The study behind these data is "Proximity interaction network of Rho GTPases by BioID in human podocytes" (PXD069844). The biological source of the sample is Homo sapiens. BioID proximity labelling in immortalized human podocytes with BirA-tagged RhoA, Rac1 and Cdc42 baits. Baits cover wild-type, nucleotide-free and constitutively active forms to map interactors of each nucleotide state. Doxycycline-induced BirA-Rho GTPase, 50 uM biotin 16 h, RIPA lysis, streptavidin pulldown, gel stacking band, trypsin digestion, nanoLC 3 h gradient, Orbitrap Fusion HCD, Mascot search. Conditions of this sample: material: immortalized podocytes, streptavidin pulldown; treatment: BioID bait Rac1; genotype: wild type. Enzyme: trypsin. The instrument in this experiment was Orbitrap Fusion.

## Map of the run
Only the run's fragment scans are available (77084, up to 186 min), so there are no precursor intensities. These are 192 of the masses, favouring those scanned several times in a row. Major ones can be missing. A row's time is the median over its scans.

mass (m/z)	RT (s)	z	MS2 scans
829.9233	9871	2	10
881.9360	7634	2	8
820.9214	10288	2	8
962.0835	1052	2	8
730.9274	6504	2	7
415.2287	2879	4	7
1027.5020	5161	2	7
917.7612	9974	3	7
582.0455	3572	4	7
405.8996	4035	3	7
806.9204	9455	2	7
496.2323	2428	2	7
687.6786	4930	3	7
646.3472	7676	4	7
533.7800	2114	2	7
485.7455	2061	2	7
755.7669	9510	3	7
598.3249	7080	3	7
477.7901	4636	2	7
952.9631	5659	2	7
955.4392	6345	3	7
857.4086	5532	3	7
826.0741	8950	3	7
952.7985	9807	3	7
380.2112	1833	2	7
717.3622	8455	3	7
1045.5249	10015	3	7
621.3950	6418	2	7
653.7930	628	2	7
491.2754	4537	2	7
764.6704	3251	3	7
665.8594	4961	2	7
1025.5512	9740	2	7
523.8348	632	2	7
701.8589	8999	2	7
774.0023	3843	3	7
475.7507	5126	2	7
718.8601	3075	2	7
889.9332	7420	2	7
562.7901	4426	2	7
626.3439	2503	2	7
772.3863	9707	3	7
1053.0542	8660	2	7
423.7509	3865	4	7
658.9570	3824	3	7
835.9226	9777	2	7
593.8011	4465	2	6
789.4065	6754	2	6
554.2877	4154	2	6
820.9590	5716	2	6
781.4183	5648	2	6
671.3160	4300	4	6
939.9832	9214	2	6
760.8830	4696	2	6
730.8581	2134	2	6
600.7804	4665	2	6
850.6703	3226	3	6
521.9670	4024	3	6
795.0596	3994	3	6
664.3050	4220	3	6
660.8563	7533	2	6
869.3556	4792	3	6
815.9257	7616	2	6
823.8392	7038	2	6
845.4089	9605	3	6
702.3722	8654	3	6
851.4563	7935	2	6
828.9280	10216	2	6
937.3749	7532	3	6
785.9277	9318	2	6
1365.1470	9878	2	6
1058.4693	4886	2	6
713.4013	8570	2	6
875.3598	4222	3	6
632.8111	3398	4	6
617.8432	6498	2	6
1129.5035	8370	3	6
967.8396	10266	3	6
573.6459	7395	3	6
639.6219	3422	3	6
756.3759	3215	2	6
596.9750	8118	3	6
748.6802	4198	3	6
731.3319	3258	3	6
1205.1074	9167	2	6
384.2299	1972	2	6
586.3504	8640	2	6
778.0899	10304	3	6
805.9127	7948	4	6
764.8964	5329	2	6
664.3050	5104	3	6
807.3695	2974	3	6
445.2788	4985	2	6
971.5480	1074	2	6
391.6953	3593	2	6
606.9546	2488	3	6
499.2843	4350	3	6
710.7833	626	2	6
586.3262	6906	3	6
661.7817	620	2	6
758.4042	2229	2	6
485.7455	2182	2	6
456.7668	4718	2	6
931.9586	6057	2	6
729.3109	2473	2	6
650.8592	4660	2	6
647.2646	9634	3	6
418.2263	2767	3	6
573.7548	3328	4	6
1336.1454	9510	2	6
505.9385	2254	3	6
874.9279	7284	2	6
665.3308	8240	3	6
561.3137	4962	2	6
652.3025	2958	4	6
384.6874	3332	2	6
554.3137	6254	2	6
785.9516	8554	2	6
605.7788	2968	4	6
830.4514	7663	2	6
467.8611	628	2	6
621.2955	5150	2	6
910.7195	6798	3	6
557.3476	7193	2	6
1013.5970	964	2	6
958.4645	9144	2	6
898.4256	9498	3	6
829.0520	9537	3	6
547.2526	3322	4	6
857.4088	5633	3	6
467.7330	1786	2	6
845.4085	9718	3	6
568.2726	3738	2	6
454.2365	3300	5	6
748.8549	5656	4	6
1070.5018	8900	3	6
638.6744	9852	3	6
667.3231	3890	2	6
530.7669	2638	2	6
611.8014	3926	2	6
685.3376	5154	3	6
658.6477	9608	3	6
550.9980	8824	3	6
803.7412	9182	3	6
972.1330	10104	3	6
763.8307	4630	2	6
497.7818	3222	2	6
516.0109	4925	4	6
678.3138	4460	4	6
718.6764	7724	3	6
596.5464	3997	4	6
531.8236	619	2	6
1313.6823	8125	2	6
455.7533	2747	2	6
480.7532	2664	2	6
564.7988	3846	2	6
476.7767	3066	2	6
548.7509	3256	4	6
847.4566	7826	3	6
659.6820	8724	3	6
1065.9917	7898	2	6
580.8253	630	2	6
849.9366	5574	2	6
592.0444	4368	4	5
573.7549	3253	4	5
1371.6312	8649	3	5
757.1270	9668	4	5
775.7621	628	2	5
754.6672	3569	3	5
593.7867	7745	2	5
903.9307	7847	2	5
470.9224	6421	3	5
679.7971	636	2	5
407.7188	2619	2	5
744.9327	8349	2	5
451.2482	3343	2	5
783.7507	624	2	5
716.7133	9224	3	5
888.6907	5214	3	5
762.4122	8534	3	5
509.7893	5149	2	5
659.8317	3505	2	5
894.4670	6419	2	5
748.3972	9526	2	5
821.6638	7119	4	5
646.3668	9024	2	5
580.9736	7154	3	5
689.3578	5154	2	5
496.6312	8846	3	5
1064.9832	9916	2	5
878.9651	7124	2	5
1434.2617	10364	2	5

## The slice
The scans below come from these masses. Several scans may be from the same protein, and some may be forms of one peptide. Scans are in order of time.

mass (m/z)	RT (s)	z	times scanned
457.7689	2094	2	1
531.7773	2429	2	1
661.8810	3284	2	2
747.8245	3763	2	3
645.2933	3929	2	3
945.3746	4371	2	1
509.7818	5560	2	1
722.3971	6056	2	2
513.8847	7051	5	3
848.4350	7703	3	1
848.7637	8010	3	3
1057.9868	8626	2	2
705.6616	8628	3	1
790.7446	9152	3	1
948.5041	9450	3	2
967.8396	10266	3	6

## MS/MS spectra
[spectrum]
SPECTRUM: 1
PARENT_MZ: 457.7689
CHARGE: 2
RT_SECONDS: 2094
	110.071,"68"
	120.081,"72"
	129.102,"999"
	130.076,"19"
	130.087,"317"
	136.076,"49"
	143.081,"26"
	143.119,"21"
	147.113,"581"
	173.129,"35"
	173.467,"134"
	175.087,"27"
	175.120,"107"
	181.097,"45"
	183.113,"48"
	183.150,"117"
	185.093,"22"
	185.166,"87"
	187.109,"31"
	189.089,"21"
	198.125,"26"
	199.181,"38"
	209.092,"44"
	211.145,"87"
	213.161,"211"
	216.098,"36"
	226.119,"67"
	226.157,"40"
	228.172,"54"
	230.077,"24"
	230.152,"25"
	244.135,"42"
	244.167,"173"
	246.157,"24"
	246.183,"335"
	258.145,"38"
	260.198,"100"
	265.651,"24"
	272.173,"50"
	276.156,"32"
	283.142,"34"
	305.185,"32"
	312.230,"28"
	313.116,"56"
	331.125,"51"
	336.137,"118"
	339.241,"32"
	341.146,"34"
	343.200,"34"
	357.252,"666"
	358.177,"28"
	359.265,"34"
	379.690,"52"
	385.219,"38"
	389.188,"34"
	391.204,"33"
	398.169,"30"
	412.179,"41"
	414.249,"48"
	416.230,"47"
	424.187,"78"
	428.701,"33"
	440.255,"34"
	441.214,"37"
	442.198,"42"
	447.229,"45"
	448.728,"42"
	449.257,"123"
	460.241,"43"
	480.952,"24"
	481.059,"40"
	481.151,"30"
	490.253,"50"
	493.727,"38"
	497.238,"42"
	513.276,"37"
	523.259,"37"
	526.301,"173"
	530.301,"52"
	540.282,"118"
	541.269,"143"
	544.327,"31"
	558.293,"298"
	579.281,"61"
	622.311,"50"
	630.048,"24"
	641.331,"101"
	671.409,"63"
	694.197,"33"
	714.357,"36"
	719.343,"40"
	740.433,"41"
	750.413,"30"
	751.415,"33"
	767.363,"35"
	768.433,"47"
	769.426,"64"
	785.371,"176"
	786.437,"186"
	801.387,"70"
Likeliest peptide: KDNTVPLK
Confidence in the match: 99%
Annotation: 129.10 [y1-H2O+]; 130.09 [y1-NH3+]; 147.11 [y1+]; 226.12 [b2-H2O+]; 244.14 [b2+]; 260.20 [y2+]; 313.12 [int. DNT-H2O]; 331.13 [int. DNT]; 339.24 [y3-H2O+]; 341.15 [b3-NH3+]; 357.25 [y3+]; 358.18 [b3+]; 441.21 [b4-H2O+]; 442.20 [b4-NH3+]; 449.26 [precursor-NH3++]; 540.28 [b5-H2O+]; 541.27 [b5-NH3+]; 558.29 [b5+]; 671.41 [y6+]; 740.43 [a7+]; 750.41 [b7-H2O+]; 751.42 [b7-NH3+]; 768.43 [b7+]; 769.43 [y7-NH3+]; 786.44 [y7+]
Further peaks fit a co-eluting peptide: LSGDQPAAR, charge 2, m/z 457.74; its peaks: 175.12 [y1+]; 246.16 [y2+]; 258.15 [b3+]; 414.25 [y4+]; 714.36 [y7+]; 801.39 [y8+]

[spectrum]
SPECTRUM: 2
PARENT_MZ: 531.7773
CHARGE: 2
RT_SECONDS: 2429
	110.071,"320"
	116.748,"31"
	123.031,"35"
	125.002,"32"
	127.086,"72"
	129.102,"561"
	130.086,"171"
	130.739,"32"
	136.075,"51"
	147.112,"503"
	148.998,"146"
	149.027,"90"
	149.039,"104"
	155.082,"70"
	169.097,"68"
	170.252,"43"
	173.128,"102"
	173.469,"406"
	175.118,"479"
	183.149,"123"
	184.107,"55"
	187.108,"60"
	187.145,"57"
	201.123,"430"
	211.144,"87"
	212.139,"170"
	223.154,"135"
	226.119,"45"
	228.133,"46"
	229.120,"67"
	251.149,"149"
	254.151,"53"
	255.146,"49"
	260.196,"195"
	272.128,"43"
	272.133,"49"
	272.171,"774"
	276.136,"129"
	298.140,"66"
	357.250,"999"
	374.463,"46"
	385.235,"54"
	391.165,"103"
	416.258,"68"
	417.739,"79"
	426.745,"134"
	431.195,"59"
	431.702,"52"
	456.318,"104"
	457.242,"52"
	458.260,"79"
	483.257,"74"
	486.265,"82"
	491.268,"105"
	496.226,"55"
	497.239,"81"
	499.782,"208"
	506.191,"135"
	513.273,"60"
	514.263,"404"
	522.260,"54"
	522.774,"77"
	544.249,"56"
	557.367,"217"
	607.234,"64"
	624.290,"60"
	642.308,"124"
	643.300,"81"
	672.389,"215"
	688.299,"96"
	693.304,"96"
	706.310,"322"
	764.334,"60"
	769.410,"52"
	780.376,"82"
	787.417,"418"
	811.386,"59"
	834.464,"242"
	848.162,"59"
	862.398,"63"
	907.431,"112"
Relative to scan 1, this peptide measures about 148.02 Da heavier. Recurring here: that scan's y1+, y2+ and y3+. Shifted by that mass: that scan's b3+ to 506.19 (b4+ here), b5+ to 706.31 (b6+ here).
Likeliest peptide: M[+15.9949]KDN[+0.9840]TVPLK
Confidence in the match: 99%
Annotation: 129.10 [y1-H2O+]; 130.09 [y1-NH3+]; 147.11 [y1+]; 212.14 [b2-CH4SO+]; 260.20 [y2+]; 276.14 [b2+]; 357.25 [y3+]; 391.17 [b3+]; 456.32 [y4+]; 458.26 [y8++]; 499.78 [precursor-CH4SO++]; 506.19 [b4+]; 522.77 [precursor-H2O++]; 557.37 [y5+]; 607.23 [b5+]; 642.31 [b6-CH4SO+]; 672.39 [y6+]; 688.30 [b6-H2O+]; 706.31 [b6+]; 769.41 [y7-H2O+]; 787.42 [y7+]

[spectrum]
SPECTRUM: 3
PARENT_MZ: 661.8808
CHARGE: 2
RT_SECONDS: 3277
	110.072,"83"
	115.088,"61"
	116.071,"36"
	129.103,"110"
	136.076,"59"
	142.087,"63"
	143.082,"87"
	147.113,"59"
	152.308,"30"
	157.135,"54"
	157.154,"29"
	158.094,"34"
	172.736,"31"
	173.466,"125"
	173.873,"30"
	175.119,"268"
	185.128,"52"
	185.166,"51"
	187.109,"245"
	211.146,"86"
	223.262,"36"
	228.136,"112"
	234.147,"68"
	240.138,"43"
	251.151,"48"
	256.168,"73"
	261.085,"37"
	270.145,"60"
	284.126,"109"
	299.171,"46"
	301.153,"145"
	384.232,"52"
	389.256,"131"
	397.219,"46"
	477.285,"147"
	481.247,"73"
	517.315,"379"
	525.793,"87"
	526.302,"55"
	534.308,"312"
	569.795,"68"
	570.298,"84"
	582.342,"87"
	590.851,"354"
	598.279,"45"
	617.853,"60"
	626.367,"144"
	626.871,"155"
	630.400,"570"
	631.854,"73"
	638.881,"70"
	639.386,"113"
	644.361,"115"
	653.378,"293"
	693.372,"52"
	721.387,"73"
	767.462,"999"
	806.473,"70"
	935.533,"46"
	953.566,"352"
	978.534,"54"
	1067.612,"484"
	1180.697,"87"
Likeliest peptide: AAINK[+58.0055]HIQTLR
Confidence in the match: 75%
Annotation: 110.07 [immonium H]; 115.09 [a2+]; 143.08 [b2+]; 158.09 [y1-NH3+]; 175.12 [y1+]; 228.14 [int. IN]; 251.15 [int. HI]; 256.17 [b3+]; 270.15 [b5-NH3++]; 301.15 [int. NK[+58.0055]]; 384.23 [y6++]; 389.26 [y3+]; 477.29 [y7++]; 517.32 [y4+]; 525.79 [y8-NH3++]; 534.31 [y8++]; 582.34 [y9-NH3++]; 590.85 [y9++]; 617.85 [y10-NH3++]; 626.37 [y10++]; 626.87 [y10++ isotope]; 630.40 [y5+]; 653.38 [precursor-NH3++]; 693.37 [b6+]; 767.46 [y6+]; 806.47 [b7+]; 953.57 [y7+]; 1067.61 [y8+]; 1180.70 [y9+]

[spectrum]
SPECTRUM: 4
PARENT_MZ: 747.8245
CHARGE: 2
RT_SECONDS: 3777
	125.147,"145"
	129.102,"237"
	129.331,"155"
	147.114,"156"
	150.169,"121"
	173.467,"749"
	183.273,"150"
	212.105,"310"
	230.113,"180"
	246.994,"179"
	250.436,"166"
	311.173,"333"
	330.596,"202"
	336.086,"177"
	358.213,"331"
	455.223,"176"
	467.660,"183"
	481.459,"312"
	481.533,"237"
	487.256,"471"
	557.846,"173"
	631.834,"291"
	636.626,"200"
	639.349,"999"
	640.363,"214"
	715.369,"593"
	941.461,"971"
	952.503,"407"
Likeliest peptide: YC[+58.0055]QTPEPVEENK
Confidence in the match: 90%
Annotation: 129.10 [y1-H2O+]; 147.11 [y1+]; 715.37 [y6+]; 941.46 [y8+]

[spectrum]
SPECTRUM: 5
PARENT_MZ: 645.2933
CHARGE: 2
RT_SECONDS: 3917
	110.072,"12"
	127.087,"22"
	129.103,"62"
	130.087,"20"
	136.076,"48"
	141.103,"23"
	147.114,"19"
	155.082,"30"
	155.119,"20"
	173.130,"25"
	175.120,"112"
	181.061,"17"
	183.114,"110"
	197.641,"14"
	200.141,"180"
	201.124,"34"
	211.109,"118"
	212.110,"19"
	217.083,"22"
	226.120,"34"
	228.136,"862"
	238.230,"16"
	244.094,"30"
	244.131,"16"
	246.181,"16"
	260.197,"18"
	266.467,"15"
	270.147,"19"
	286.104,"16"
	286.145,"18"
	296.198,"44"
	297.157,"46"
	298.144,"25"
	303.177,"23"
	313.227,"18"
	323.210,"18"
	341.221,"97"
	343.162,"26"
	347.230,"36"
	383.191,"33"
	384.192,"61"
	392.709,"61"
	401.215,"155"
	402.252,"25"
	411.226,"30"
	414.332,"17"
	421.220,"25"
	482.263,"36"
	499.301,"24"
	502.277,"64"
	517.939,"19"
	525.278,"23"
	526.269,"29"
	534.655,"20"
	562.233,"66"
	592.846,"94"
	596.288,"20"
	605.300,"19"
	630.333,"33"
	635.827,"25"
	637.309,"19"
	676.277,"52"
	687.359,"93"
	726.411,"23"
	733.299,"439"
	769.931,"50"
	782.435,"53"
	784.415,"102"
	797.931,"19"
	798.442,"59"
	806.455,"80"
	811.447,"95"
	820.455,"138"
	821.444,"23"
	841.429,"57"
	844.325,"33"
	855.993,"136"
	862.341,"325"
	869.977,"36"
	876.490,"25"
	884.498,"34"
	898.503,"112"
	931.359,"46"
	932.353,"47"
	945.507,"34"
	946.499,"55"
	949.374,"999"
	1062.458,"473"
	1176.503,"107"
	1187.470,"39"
Likeliest peptide: INISEGNC[+58.0055]PER
Confidence in the match: 99%
Annotation: 173.13 [int. IS-CO]; 175.12 [y1+]; 183.11 [int. IS-H2O]; 200.14 [a2+]; 201.12 [int. IS]; 211.11 [b2-NH3+]; 217.08 [int. SE]; 228.14 [b2+]; 313.23 [a3+]; 323.21 [b3-H2O+]; 341.22 [b3+]; 384.19 [y3-NH3+]; 401.22 [y3+]; 411.23 [b4-NH3+]; 562.23 [y4+]; 676.28 [y5+]; 733.30 [y6+]; 844.33 [y7-H2O+]; 862.34 [y7+]; 931.36 [y8-H2O+]; 932.35 [y8-NH3+]; 949.37 [y8+]; 1062.46 [y9+]; 1176.50 [y10+]

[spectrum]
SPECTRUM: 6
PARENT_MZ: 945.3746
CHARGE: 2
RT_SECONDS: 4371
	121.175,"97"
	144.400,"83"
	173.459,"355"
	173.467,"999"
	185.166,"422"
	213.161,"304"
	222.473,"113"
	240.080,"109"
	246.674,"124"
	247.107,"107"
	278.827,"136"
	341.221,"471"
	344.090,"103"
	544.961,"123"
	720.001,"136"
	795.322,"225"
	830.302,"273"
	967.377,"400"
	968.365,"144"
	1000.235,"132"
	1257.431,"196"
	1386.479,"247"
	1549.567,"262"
Likeliest peptide: IVQYEC[+58.0055]EGDTC[+58.0055]QEEK
Confidence in the match: 90%
Annotation: 185.17 [a2+]; 213.16 [b2+]; 341.22 [b3+]; 795.32 [y6+]; 830.30 [y13-H2O++]; 967.38 [y8+]; 1257.43 [y10+]; 1386.48 [y11+]

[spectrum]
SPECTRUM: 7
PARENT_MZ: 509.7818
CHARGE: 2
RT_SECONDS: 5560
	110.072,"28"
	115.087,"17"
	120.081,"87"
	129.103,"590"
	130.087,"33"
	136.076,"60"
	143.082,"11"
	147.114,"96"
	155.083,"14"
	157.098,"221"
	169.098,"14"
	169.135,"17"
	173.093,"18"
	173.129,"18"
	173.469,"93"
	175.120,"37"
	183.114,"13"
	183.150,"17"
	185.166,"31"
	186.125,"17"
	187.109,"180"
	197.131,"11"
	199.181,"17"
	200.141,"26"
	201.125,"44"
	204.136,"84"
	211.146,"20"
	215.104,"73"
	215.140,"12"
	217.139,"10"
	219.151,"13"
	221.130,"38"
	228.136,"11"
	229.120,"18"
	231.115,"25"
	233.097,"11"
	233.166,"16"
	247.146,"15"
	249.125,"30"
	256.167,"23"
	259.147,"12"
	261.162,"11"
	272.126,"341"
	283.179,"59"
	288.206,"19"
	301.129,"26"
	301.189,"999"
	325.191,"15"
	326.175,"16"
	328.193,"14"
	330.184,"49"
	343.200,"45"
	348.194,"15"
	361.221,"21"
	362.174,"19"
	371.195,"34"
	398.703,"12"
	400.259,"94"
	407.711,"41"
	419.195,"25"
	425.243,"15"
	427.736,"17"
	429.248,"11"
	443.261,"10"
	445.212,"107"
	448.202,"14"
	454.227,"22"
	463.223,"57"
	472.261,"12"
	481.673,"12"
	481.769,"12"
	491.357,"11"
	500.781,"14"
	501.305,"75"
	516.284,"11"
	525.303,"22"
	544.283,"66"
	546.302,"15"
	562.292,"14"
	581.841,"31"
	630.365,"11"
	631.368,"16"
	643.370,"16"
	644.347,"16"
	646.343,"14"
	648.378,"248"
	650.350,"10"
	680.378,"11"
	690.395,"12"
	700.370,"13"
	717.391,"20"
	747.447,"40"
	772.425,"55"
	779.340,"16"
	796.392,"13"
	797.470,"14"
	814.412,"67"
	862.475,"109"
Likeliest peptide: GVDVFTVPGK
Confidence in the match: 99%
Annotation: 120.08 [immonium F]; 129.10 [a2+]; 130.09 [y1-NH3+]; 147.11 [y1+]; 155.08 [int. PG]; 157.10 [b2+]; 169.14 [int. VP-CO]; 173.13 [int. TV-CO]; 183.11 [int. TV-H2O]; 186.13 [y2-H2O+]; 187.11 [y2-NH3+]; 197.13 [int. VP]; 201.13 [int. TV]; 204.14 [y2+]; 215.10 [int. VD]; 219.15 [int. VF-CO]; 221.13 [int. FT-CO]; 231.12 [int. FT-H2O]; 247.15 [int. VF]; 249.13 [int. FT]; 272.13 [b3+]; 283.18 [y3-H2O+]; 301.19 [y3+]; 330.18 [int. VFT-H2O]; 343.20 [a4+]; 348.19 [int. VFT]; 362.17 [int. DVF]; 371.20 [b4+]; 400.26 [y4+]; 463.22 [int. DVFT]; 500.78 [precursor-H2O++]; 501.31 [y5+]; 630.37 [y6-H2O+]; 648.38 [y6+]; 700.37 [b7-H2O+]; 747.45 [y7+]; 862.48 [y8+]

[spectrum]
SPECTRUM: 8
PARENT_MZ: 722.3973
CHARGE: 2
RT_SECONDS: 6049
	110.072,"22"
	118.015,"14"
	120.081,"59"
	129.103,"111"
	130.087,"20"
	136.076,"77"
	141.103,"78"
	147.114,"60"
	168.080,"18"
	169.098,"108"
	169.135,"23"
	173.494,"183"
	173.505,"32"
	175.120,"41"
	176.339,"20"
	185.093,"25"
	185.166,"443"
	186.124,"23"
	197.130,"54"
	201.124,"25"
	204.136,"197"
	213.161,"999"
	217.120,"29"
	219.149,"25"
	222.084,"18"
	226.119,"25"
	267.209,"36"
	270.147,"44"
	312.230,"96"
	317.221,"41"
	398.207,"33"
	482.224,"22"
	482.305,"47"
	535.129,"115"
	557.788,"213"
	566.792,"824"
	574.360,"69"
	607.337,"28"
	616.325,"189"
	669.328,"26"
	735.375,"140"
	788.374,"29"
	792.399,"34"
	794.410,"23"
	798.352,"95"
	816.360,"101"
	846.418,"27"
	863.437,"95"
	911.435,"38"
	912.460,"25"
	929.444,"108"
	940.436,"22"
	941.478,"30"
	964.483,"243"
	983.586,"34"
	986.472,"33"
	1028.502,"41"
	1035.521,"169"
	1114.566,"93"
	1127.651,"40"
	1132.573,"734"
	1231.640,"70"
Likeliest peptide: LVVPATQC[+58.0055]GSLIGK
Confidence in the match: 99%
Annotation: 129.10 [y1-H2O+]; 130.09 [y1-NH3+]; 141.10 [int. PA-CO]; 147.11 [y1+]; 169.10 [int. PA]; 169.14 [int. VP-CO]; 185.17 [a2+]; 186.12 [y2-H2O+]; 197.13 [int. VP]; 201.12 [int. SL]; 204.14 [y2+]; 213.16 [b2+]; 270.15 [int. PAT]; 312.23 [b3+]; 317.22 [y3+]; 398.21 [int. PATQ]; 557.79 [y11-H2O++]; 566.79 [y11++]; 574.36 [y6+]; 616.33 [y12++]; 735.38 [y7+]; 863.44 [y8+]; 964.48 [y9+]; 1035.52 [y10+]; 1114.57 [y11-H2O+]; 1132.57 [y11+]; 1231.64 [y12+]

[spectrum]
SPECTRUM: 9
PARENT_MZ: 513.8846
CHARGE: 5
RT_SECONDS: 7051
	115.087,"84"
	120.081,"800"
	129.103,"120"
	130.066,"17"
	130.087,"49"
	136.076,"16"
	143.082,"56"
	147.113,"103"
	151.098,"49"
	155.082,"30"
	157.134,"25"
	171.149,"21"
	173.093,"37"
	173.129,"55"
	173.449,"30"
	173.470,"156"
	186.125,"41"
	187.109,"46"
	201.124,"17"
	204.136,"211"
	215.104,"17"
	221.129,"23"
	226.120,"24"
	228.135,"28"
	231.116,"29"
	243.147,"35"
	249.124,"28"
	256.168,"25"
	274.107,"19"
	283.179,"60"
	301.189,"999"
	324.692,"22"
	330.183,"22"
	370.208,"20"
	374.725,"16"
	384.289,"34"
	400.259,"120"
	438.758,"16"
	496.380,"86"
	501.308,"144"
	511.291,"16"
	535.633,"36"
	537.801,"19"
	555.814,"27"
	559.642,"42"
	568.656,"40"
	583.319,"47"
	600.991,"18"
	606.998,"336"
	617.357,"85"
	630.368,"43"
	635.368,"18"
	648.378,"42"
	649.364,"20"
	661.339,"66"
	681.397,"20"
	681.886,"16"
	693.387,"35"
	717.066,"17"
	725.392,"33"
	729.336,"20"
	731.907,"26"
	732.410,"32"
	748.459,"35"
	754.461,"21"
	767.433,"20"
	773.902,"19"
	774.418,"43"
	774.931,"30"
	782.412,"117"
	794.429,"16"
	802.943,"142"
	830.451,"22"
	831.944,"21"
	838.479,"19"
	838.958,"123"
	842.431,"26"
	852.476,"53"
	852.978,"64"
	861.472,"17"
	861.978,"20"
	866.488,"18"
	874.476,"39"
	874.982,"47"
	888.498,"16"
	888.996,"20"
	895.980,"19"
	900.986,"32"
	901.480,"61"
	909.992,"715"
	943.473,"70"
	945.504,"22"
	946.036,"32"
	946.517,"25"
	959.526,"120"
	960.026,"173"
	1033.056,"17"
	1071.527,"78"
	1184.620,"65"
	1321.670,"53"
Compared with scan 7, the neutral mass is about 1546.84 Da heavier. Shared peaks include that scan's y1+, y2+, y3+, y4+, y5+ and y6+.
Likeliest peptide: AAINKHIQTLRDWGVDVFTVPGK
Confidence in the match: 99%
Annotation: 115.09 [a2+]; 120.08 [immonium F]; 129.10 [y1-H2O+]; 130.09 [y1-NH3+]; 143.08 [b2+]; 147.11 [y1+]; 151.10 [y3++]; 155.08 [int. PG]; 173.13 [int. TV-CO]; 186.13 [y2-H2O+]; 187.11 [y2-NH3+]; 201.12 [int. TV]; 204.14 [y2+]; 215.10 [int. VD]; 221.13 [int. FT-CO]; 228.14 [int. IN]; 231.12 [int. FT-H2O]; 243.15 [int. NK]; 249.12 [int. FT]; 256.17 [b3+]; 283.18 [y3-H2O+]; 301.19 [y3+]; 324.69 [y6++]; 370.21 [b4+]; 374.73 [b7++]; 400.26 [y4+]; 438.76 [b8++]; 501.31 [y5+]; 535.63 [b14+++]; 568.66 [b15+++]; 607.00 [b16+++]; 617.36 [b6-H2O+]; 630.37 [y6-H2O+]; 635.37 [b6+]; 648.38 [y6+]; 681.40 [b12++]; 748.46 [b7+]; 794.43 [b14-NH3++]; 802.94 [b14++]; 852.48 [b15++]; 852.98 [b15++ isotope]; 900.99 [b16-H2O++]; 901.48 [b16-NH3++]; 909.99 [b16++]; 959.53 [b17++]; 960.03 [b17++ isotope]; 1033.06 [b18++]

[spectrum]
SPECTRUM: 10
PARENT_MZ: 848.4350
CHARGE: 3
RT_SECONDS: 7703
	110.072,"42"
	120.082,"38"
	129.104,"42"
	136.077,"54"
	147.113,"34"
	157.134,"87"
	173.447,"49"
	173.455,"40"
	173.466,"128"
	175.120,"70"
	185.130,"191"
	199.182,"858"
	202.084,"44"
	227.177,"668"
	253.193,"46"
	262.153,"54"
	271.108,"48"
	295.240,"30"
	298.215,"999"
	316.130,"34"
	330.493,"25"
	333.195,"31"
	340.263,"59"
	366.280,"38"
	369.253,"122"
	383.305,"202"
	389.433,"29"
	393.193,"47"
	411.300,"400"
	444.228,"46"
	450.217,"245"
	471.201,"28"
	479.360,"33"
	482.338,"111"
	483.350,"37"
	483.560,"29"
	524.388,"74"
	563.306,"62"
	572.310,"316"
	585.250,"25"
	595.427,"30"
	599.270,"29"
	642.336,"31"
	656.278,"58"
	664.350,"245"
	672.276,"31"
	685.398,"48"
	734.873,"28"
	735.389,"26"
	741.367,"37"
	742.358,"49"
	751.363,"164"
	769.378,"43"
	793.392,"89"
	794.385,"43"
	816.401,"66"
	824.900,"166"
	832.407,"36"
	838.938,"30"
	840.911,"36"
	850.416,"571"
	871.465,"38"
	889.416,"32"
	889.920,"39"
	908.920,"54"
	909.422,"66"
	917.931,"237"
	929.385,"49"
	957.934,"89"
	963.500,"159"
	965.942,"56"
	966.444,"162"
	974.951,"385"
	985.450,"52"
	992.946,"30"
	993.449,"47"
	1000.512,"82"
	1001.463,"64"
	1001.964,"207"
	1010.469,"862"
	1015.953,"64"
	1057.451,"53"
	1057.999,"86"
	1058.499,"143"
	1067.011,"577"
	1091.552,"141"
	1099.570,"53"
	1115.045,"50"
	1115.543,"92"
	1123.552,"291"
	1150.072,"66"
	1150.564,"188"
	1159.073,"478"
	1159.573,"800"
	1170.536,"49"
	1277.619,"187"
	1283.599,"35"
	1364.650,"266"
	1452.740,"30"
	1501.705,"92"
Likeliest peptide: LIALLANGEFHSGEQLGETLGMSR
Confidence in the match: 99%
Annotation: 110.07 [immonium H]; 120.08 [immonium F]; 157.13 [int. IA-CO]; 175.12 [y1+]; 185.13 [int. IA]; 199.18 [a2+]; 227.18 [b2+]; 262.15 [y2+]; 298.22 [b3+]; 369.25 [int. ALLA]; 383.31 [a4+]; 393.19 [y3+]; 411.30 [b4+]; 450.22 [y4+]; 471.20 [int. GEFH]; 524.39 [b5+]; 563.31 [y5+]; 595.43 [b6+]; 664.35 [y6+]; 742.36 [y14-H2O++]; 751.36 [y14++]; 793.39 [y7+]; 824.90 [y15++]; 832.41 [y8-H2O+]; 838.94 [b16-NH3++]; 850.42 [y8+]; 889.42 [y16++]; 889.92 [y16++ isotope]; 908.92 [y17-H2O++]; 909.42 [y17-NH3++]; 917.93 [y17++]; 963.50 [y9+]; 965.94 [y18-H2O++]; 966.44 [y18-NH3++]; 974.95 [y18++]; 1001.46 [y19-H2O++]; 1001.96 [y19-NH3++]; 1010.47 [y19++]; 1058.00 [y20-H2O++]; 1058.50 [y20-NH3++]; 1067.01 [y20++]; 1091.55 [y10+]; 1115.05 [y21-NH3++]; 1115.54 [y21-NH3++ isotope]; 1123.55 [y21++]; 1150.07 [y22-H2O++]; 1150.56 [y22-NH3++]; 1159.07 [y22++]; 1159.57 [y22++ isotope]; 1277.62 [y12+]; 1364.65 [y13+]; 1452.74 [b14+]; 1501.71 [y14+]

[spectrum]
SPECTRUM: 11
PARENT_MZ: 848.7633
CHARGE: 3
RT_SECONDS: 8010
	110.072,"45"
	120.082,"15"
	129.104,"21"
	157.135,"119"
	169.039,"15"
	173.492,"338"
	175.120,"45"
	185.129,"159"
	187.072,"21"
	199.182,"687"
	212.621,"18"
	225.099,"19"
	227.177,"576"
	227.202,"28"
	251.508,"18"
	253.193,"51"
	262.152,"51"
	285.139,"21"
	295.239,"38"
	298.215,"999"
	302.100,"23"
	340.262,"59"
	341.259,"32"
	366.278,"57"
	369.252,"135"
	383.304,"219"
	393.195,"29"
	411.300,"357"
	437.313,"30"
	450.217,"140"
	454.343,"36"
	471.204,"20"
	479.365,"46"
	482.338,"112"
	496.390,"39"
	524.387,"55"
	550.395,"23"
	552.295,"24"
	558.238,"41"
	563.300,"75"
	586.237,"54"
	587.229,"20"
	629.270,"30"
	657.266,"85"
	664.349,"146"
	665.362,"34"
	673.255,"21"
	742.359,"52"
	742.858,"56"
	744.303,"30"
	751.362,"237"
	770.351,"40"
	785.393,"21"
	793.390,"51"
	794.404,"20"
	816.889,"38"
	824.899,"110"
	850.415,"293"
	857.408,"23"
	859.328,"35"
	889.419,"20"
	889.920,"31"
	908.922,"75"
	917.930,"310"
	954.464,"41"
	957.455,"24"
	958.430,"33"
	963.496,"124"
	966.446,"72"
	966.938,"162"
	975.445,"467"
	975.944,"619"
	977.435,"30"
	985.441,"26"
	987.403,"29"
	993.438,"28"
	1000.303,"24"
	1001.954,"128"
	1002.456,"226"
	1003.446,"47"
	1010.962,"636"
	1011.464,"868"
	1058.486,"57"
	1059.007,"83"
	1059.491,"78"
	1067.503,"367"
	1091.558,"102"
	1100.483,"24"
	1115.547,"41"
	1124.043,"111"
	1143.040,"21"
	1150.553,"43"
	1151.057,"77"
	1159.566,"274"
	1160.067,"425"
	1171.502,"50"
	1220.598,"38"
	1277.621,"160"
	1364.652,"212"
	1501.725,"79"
Compared with scan 10, this peptide measures about 0.98 Da heavier. Shared peaks include scan 10's y10+, y12+, y13+, y14+, y14++, y15++, y16++ and y17++. Shifted by that mass, divided by the ion's charge: scan 10's y18++ to 975.45, y19++ to 1010.96, y20++ to 1067.50, y21++ to 1124.04, y22++ to 1159.57.
Likeliest peptide: LIALLAN[+0.9840]GEFHSGEQLGETLGMSR
Confidence in the match: 99%
Annotation: 110.07 [immonium H]; 120.08 [immonium F]; 157.14 [int. IA-CO]; 175.12 [y1+]; 185.13 [int. IA]; 187.07 [int. AN[+0.9840]]; 199.18 [a2+]; 225.10 [int. HS]; 227.18 [b2+]; 262.15 [y2+]; 285.14 [int. FH]; 298.22 [b3+]; 302.10 [int. N[+0.9840]GE]; 369.25 [int. ALLA]; 383.30 [a4+]; 393.20 [y3+]; 411.30 [b4+]; 450.22 [y4+]; 471.20 [int. GEFH]; 496.39 [a5+]; 524.39 [b5+]; 563.30 [y5+]; 664.35 [y6+]; 742.36 [y14-H2O++]; 742.86 [y14-H2O++ isotope]; 751.36 [y14++]; 793.39 [y7+]; 824.90 [y15++]; 850.42 [y8+]; 889.42 [y16++]; 889.92 [y16++ isotope]; 908.92 [y17-H2O++]; 917.93 [y17++]; 963.50 [y9+]; 966.45 [y18-H2O++]; 966.94 [y18-NH3++]; 975.45 [y18++]; 975.94 [y18++ isotope]; 1001.95 [y19-H2O++]; 1002.46 [y19-NH3++]; 1010.96 [y19++]; 1011.46 [y19++ isotope]; 1067.50 [y20++]; 1091.56 [y10+]; 1124.04 [y21++]; 1150.55 [y22-H2O++]; 1151.06 [y22-NH3++]; 1159.57 [y22++]; 1160.07 [y22++ isotope]; 1220.60 [y11+]; 1277.62 [y12+]; 1364.65 [y13+]; 1501.73 [y14+]

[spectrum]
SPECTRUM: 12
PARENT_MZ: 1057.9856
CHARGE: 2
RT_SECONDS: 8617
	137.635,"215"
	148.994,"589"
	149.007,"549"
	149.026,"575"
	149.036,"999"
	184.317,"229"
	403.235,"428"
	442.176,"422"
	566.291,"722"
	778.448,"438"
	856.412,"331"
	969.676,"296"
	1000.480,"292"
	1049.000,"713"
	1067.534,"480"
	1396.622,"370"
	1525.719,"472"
Likeliest peptide: QFNSIEDDVC[+58.0055]QLVYVER
Confidence in the match: 90%
Annotation: 403.24 [y3+]; 566.29 [y4+]; 778.45 [y6+]; 1049.00 [precursor-H2O++]; 1067.53 [y8+]; 1396.62 [y11+]

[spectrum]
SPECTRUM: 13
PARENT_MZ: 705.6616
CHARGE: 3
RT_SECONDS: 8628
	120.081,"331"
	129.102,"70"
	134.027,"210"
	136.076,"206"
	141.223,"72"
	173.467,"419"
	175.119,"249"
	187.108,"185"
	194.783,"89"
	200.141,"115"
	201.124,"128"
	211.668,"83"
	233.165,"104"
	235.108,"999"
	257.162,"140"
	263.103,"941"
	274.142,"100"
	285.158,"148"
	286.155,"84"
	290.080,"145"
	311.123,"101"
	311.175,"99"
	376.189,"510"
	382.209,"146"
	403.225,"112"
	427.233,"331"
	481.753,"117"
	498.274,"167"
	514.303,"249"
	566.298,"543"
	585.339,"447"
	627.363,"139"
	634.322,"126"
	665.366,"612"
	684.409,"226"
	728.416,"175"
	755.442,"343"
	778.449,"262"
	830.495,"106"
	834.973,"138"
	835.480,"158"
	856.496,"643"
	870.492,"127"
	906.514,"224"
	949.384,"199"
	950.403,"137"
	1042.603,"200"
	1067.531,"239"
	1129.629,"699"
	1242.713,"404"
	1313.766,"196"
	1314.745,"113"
Same neutral mass as scan 12, in a different charge state and at about the same time. Recurring here: scan 12's y3+, y4+, y6+ and y8+.
Likeliest peptide: QFNSIEDDVC[+58.0055]QLVYVER
Confidence in the match: 99%
Annotation: 120.08 [immonium F]; 136.08 [immonium Y]; 175.12 [y1+]; 286.16 [y2-H2O+]; 403.23 [y3+]; 566.30 [y4+]; 665.37 [y5+]; 778.45 [y6+]; 906.51 [y7+]; 949.38 [b8+]; 1067.53 [y8+]

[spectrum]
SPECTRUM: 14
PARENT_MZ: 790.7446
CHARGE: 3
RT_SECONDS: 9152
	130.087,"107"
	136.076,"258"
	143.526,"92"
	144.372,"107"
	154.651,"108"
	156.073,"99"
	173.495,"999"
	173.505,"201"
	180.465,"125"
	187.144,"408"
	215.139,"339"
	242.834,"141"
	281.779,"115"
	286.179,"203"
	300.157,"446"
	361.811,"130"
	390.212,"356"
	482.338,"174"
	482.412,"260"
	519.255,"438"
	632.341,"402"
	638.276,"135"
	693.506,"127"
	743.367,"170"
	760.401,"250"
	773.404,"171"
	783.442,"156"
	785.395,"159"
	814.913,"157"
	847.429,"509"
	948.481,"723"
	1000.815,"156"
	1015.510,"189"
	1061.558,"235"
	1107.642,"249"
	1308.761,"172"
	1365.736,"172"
Likeliest peptide: IDALQLEYSYLLTSQLESQR
Confidence in the match: 90%
Annotation: 136.08 [immonium Y]; 187.14 [int. LT-CO]; 215.14 [int. LT]; 300.16 [b3+]; 390.21 [y3+]; 519.26 [y4+]; 632.34 [y5+]; 743.37 [y6-NH3+]; 760.40 [y6+]; 847.43 [y7+]; 948.48 [y8+]; 1015.51 [b9-H2O+]; 1061.56 [y9+]

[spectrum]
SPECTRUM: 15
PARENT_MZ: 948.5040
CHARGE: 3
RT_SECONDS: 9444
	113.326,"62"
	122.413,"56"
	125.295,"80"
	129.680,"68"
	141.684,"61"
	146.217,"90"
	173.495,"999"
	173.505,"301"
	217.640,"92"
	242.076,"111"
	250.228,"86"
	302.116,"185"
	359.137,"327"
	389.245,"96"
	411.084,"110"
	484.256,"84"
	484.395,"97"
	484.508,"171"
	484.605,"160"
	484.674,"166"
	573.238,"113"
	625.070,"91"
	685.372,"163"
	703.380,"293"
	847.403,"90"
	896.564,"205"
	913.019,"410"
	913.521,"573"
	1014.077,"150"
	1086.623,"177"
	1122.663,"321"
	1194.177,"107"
Likeliest peptide: DWGVDVFTVPGKGYSLPEPIQLLNAK
Confidence in the match: 90%
Annotation: 302.12 [b2+]; 359.14 [b3+]; 573.24 [b5+]; 896.56 [y8+]; 913.02 [y17++]; 913.52 [y17++ isotope]; 1086.62 [y20++]; 1122.66 [y10+]

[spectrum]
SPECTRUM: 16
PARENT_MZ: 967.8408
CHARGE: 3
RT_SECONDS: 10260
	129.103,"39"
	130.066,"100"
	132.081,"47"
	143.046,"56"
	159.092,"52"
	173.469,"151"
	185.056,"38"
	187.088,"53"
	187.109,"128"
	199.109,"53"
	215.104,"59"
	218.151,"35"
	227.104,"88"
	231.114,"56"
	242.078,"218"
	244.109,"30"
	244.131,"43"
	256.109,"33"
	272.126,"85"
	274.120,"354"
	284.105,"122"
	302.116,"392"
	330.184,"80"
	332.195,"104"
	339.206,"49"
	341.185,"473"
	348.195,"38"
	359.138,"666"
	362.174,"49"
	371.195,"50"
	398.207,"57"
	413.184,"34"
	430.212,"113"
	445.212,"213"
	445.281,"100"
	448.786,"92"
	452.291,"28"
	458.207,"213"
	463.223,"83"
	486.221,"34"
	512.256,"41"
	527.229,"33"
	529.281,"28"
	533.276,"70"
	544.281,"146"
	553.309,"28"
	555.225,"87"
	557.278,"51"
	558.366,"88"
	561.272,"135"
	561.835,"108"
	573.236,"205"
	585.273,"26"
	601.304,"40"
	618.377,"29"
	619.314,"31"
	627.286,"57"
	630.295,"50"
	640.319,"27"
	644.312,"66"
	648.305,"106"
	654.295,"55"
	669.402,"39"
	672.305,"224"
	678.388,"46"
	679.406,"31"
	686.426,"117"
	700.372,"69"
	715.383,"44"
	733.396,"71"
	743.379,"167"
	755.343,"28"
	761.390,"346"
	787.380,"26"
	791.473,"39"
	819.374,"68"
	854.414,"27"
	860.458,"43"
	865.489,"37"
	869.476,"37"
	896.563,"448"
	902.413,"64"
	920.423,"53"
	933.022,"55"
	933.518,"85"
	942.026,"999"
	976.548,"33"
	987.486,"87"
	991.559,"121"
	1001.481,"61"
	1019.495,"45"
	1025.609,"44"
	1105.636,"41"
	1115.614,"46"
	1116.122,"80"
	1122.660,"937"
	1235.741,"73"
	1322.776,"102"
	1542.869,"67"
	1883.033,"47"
Against scan 15, the neutral mass is about 58.01 Da heavier. Shared peaks include scan 15's b2+, b3+, b5+, y8+ and y10+. Shifted by that mass, divided by the ion's charge: that scan's y17++ to 942.03, y20++ to 1115.61.
Likeliest peptide: DWGVDVFTVPGK[+58.0055]GYSLPEPIQLLNAK
Confidence in the match: 70%
Annotation: 129.10 [y1-H2O+]; 159.09 [immonium W]; 187.11 [int. VD-CO]; 199.11 [int. PE-CO]; 215.10 [int. VD]; 218.15 [y2+]; 227.10 [int. PE]; 244.11 [int. WG]; 244.13 [int. GK[+58.0055]]; 272.13 [int. GVD]; 274.12 [a2+]; 284.11 [b2-H2O+]; 302.12 [b2+]; 330.18 [int. VFT-H2O]; 332.20 [y3+]; 339.21 [int. PIQ]; 341.19 [int. PGK[+58.0055]]; 348.20 [int. VFT]; 359.14 [b3+]; 362.17 [int. DVF]; 371.20 [int. GVDV]; 398.21 [int. PGK[+58.0055]G]; 430.21 [a4+]; 445.28 [y4+]; 448.79 [y8++]; 452.29 [int. PIQL]; 458.21 [b4+]; 463.22 [int. DVFT]; 555.23 [b5-H2O+]; 558.37 [y5+]; 561.27 [int. PGK[+58.0055]GY]; 561.84 [y10++]; 573.24 [b5+]; 618.38 [y11++]; 644.31 [a6+]; 648.31 [int. PGK[+58.0055]GYS]; 654.30 [b6-H2O+]; 669.40 [y6-NH3+]; 672.31 [b6+]; 678.39 [int. PEPIQL]; 686.43 [y6+]; 819.37 [b7+]; 896.56 [y8+]; 902.41 [b8-H2O+]; 920.42 [b8+]; 933.02 [y17-H2O++]; 933.52 [y17-NH3++]; 942.03 [y17++]; 991.56 [y18++]; 1001.48 [b9-H2O+]; 1019.50 [b9+]; 1025.61 [y9+]; 1105.64 [y10-NH3+]; 1115.61 [y20++]; 1116.12 [y20++ isotope]; 1122.66 [y10+]; 1235.74 [y11+]; 1322.78 [y12+]; 1542.87 [y14+]; 1883.03 [y17+]

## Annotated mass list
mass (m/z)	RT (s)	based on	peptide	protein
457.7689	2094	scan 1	KDNTVPLK	birA of Escherichia coli, a contaminant
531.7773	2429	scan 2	M[+15.9949]KDN[+0.9840]TVPLK	birA of Escherichia coli, a contaminant
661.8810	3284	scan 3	AAINK[+58.0055]HIQTLR (uncertain)	birA of Escherichia coli, a contaminant, if the peptide is right
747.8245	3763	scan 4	YC[+58.0055]QTPEPVEENK	BRAP
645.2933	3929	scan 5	INISEGNC[+58.0055]PER	PCBP1 (or a close relative)
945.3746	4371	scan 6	IVQYEC[+58.0055]EGDTC[+58.0055]QEEK	BRAP
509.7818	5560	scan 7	GVDVFTVPGK	birA of Escherichia coli, a contaminant
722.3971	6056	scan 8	LVVPATQC[+58.0055]GSLIGK	PCBP1
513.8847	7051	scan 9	AAINKHIQTLRDWGVDVFTVPGK	birA of Escherichia coli, a contaminant
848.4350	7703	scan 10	LIALLANGEFHSGEQLGETLGMSR	birA of Escherichia coli, a contaminant
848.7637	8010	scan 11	LIALLAN[+0.9840]GEFHSGEQLGETLGMSR	birA of Escherichia coli, a contaminant
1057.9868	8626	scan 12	QFNSIEDDVC[+58.0055]QLVYVER	BRAP
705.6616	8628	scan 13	QFNSIEDDVC[+58.0055]QLVYVER	BRAP
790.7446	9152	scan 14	IDALQLEYSYLLTSQLESQR	BRAP
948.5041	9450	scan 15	DWGVDVFTVPGKGYSLPEPIQLLNAK	birA of Escherichia coli, a contaminant
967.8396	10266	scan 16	DWGVDVFTVPGK[+58.0055]GYSLPEPIQLLNAK (uncertain)	birA of Escherichia coli, a contaminant, if the peptide is right

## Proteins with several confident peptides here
- Scans 1, 2, 7, 9, 10, 11 and 15: 6 peptides of Bifunctional ligase/repressor BirA (birA, P06709, Escherichia coli), a common contaminant. These scans cover residues 1-70 of its 321 residues. Scans 3 and 16 may belong here too.
- Scans 4, 6, 12, 13 and 14: 4 peptides of BRCA1-associated protein (BRAP, Q7Z569). These scans cover residues 225-241, 305-316 and 386-420 of its 592 residues.
- Scans 5 and 8: 2 peptides of Poly(rC)-binding protein 1 (PCBP1, Q15365). These scans cover residues 47-57 and 102-115 of its 356 residues. 1 of the peptides could also come from a close relative.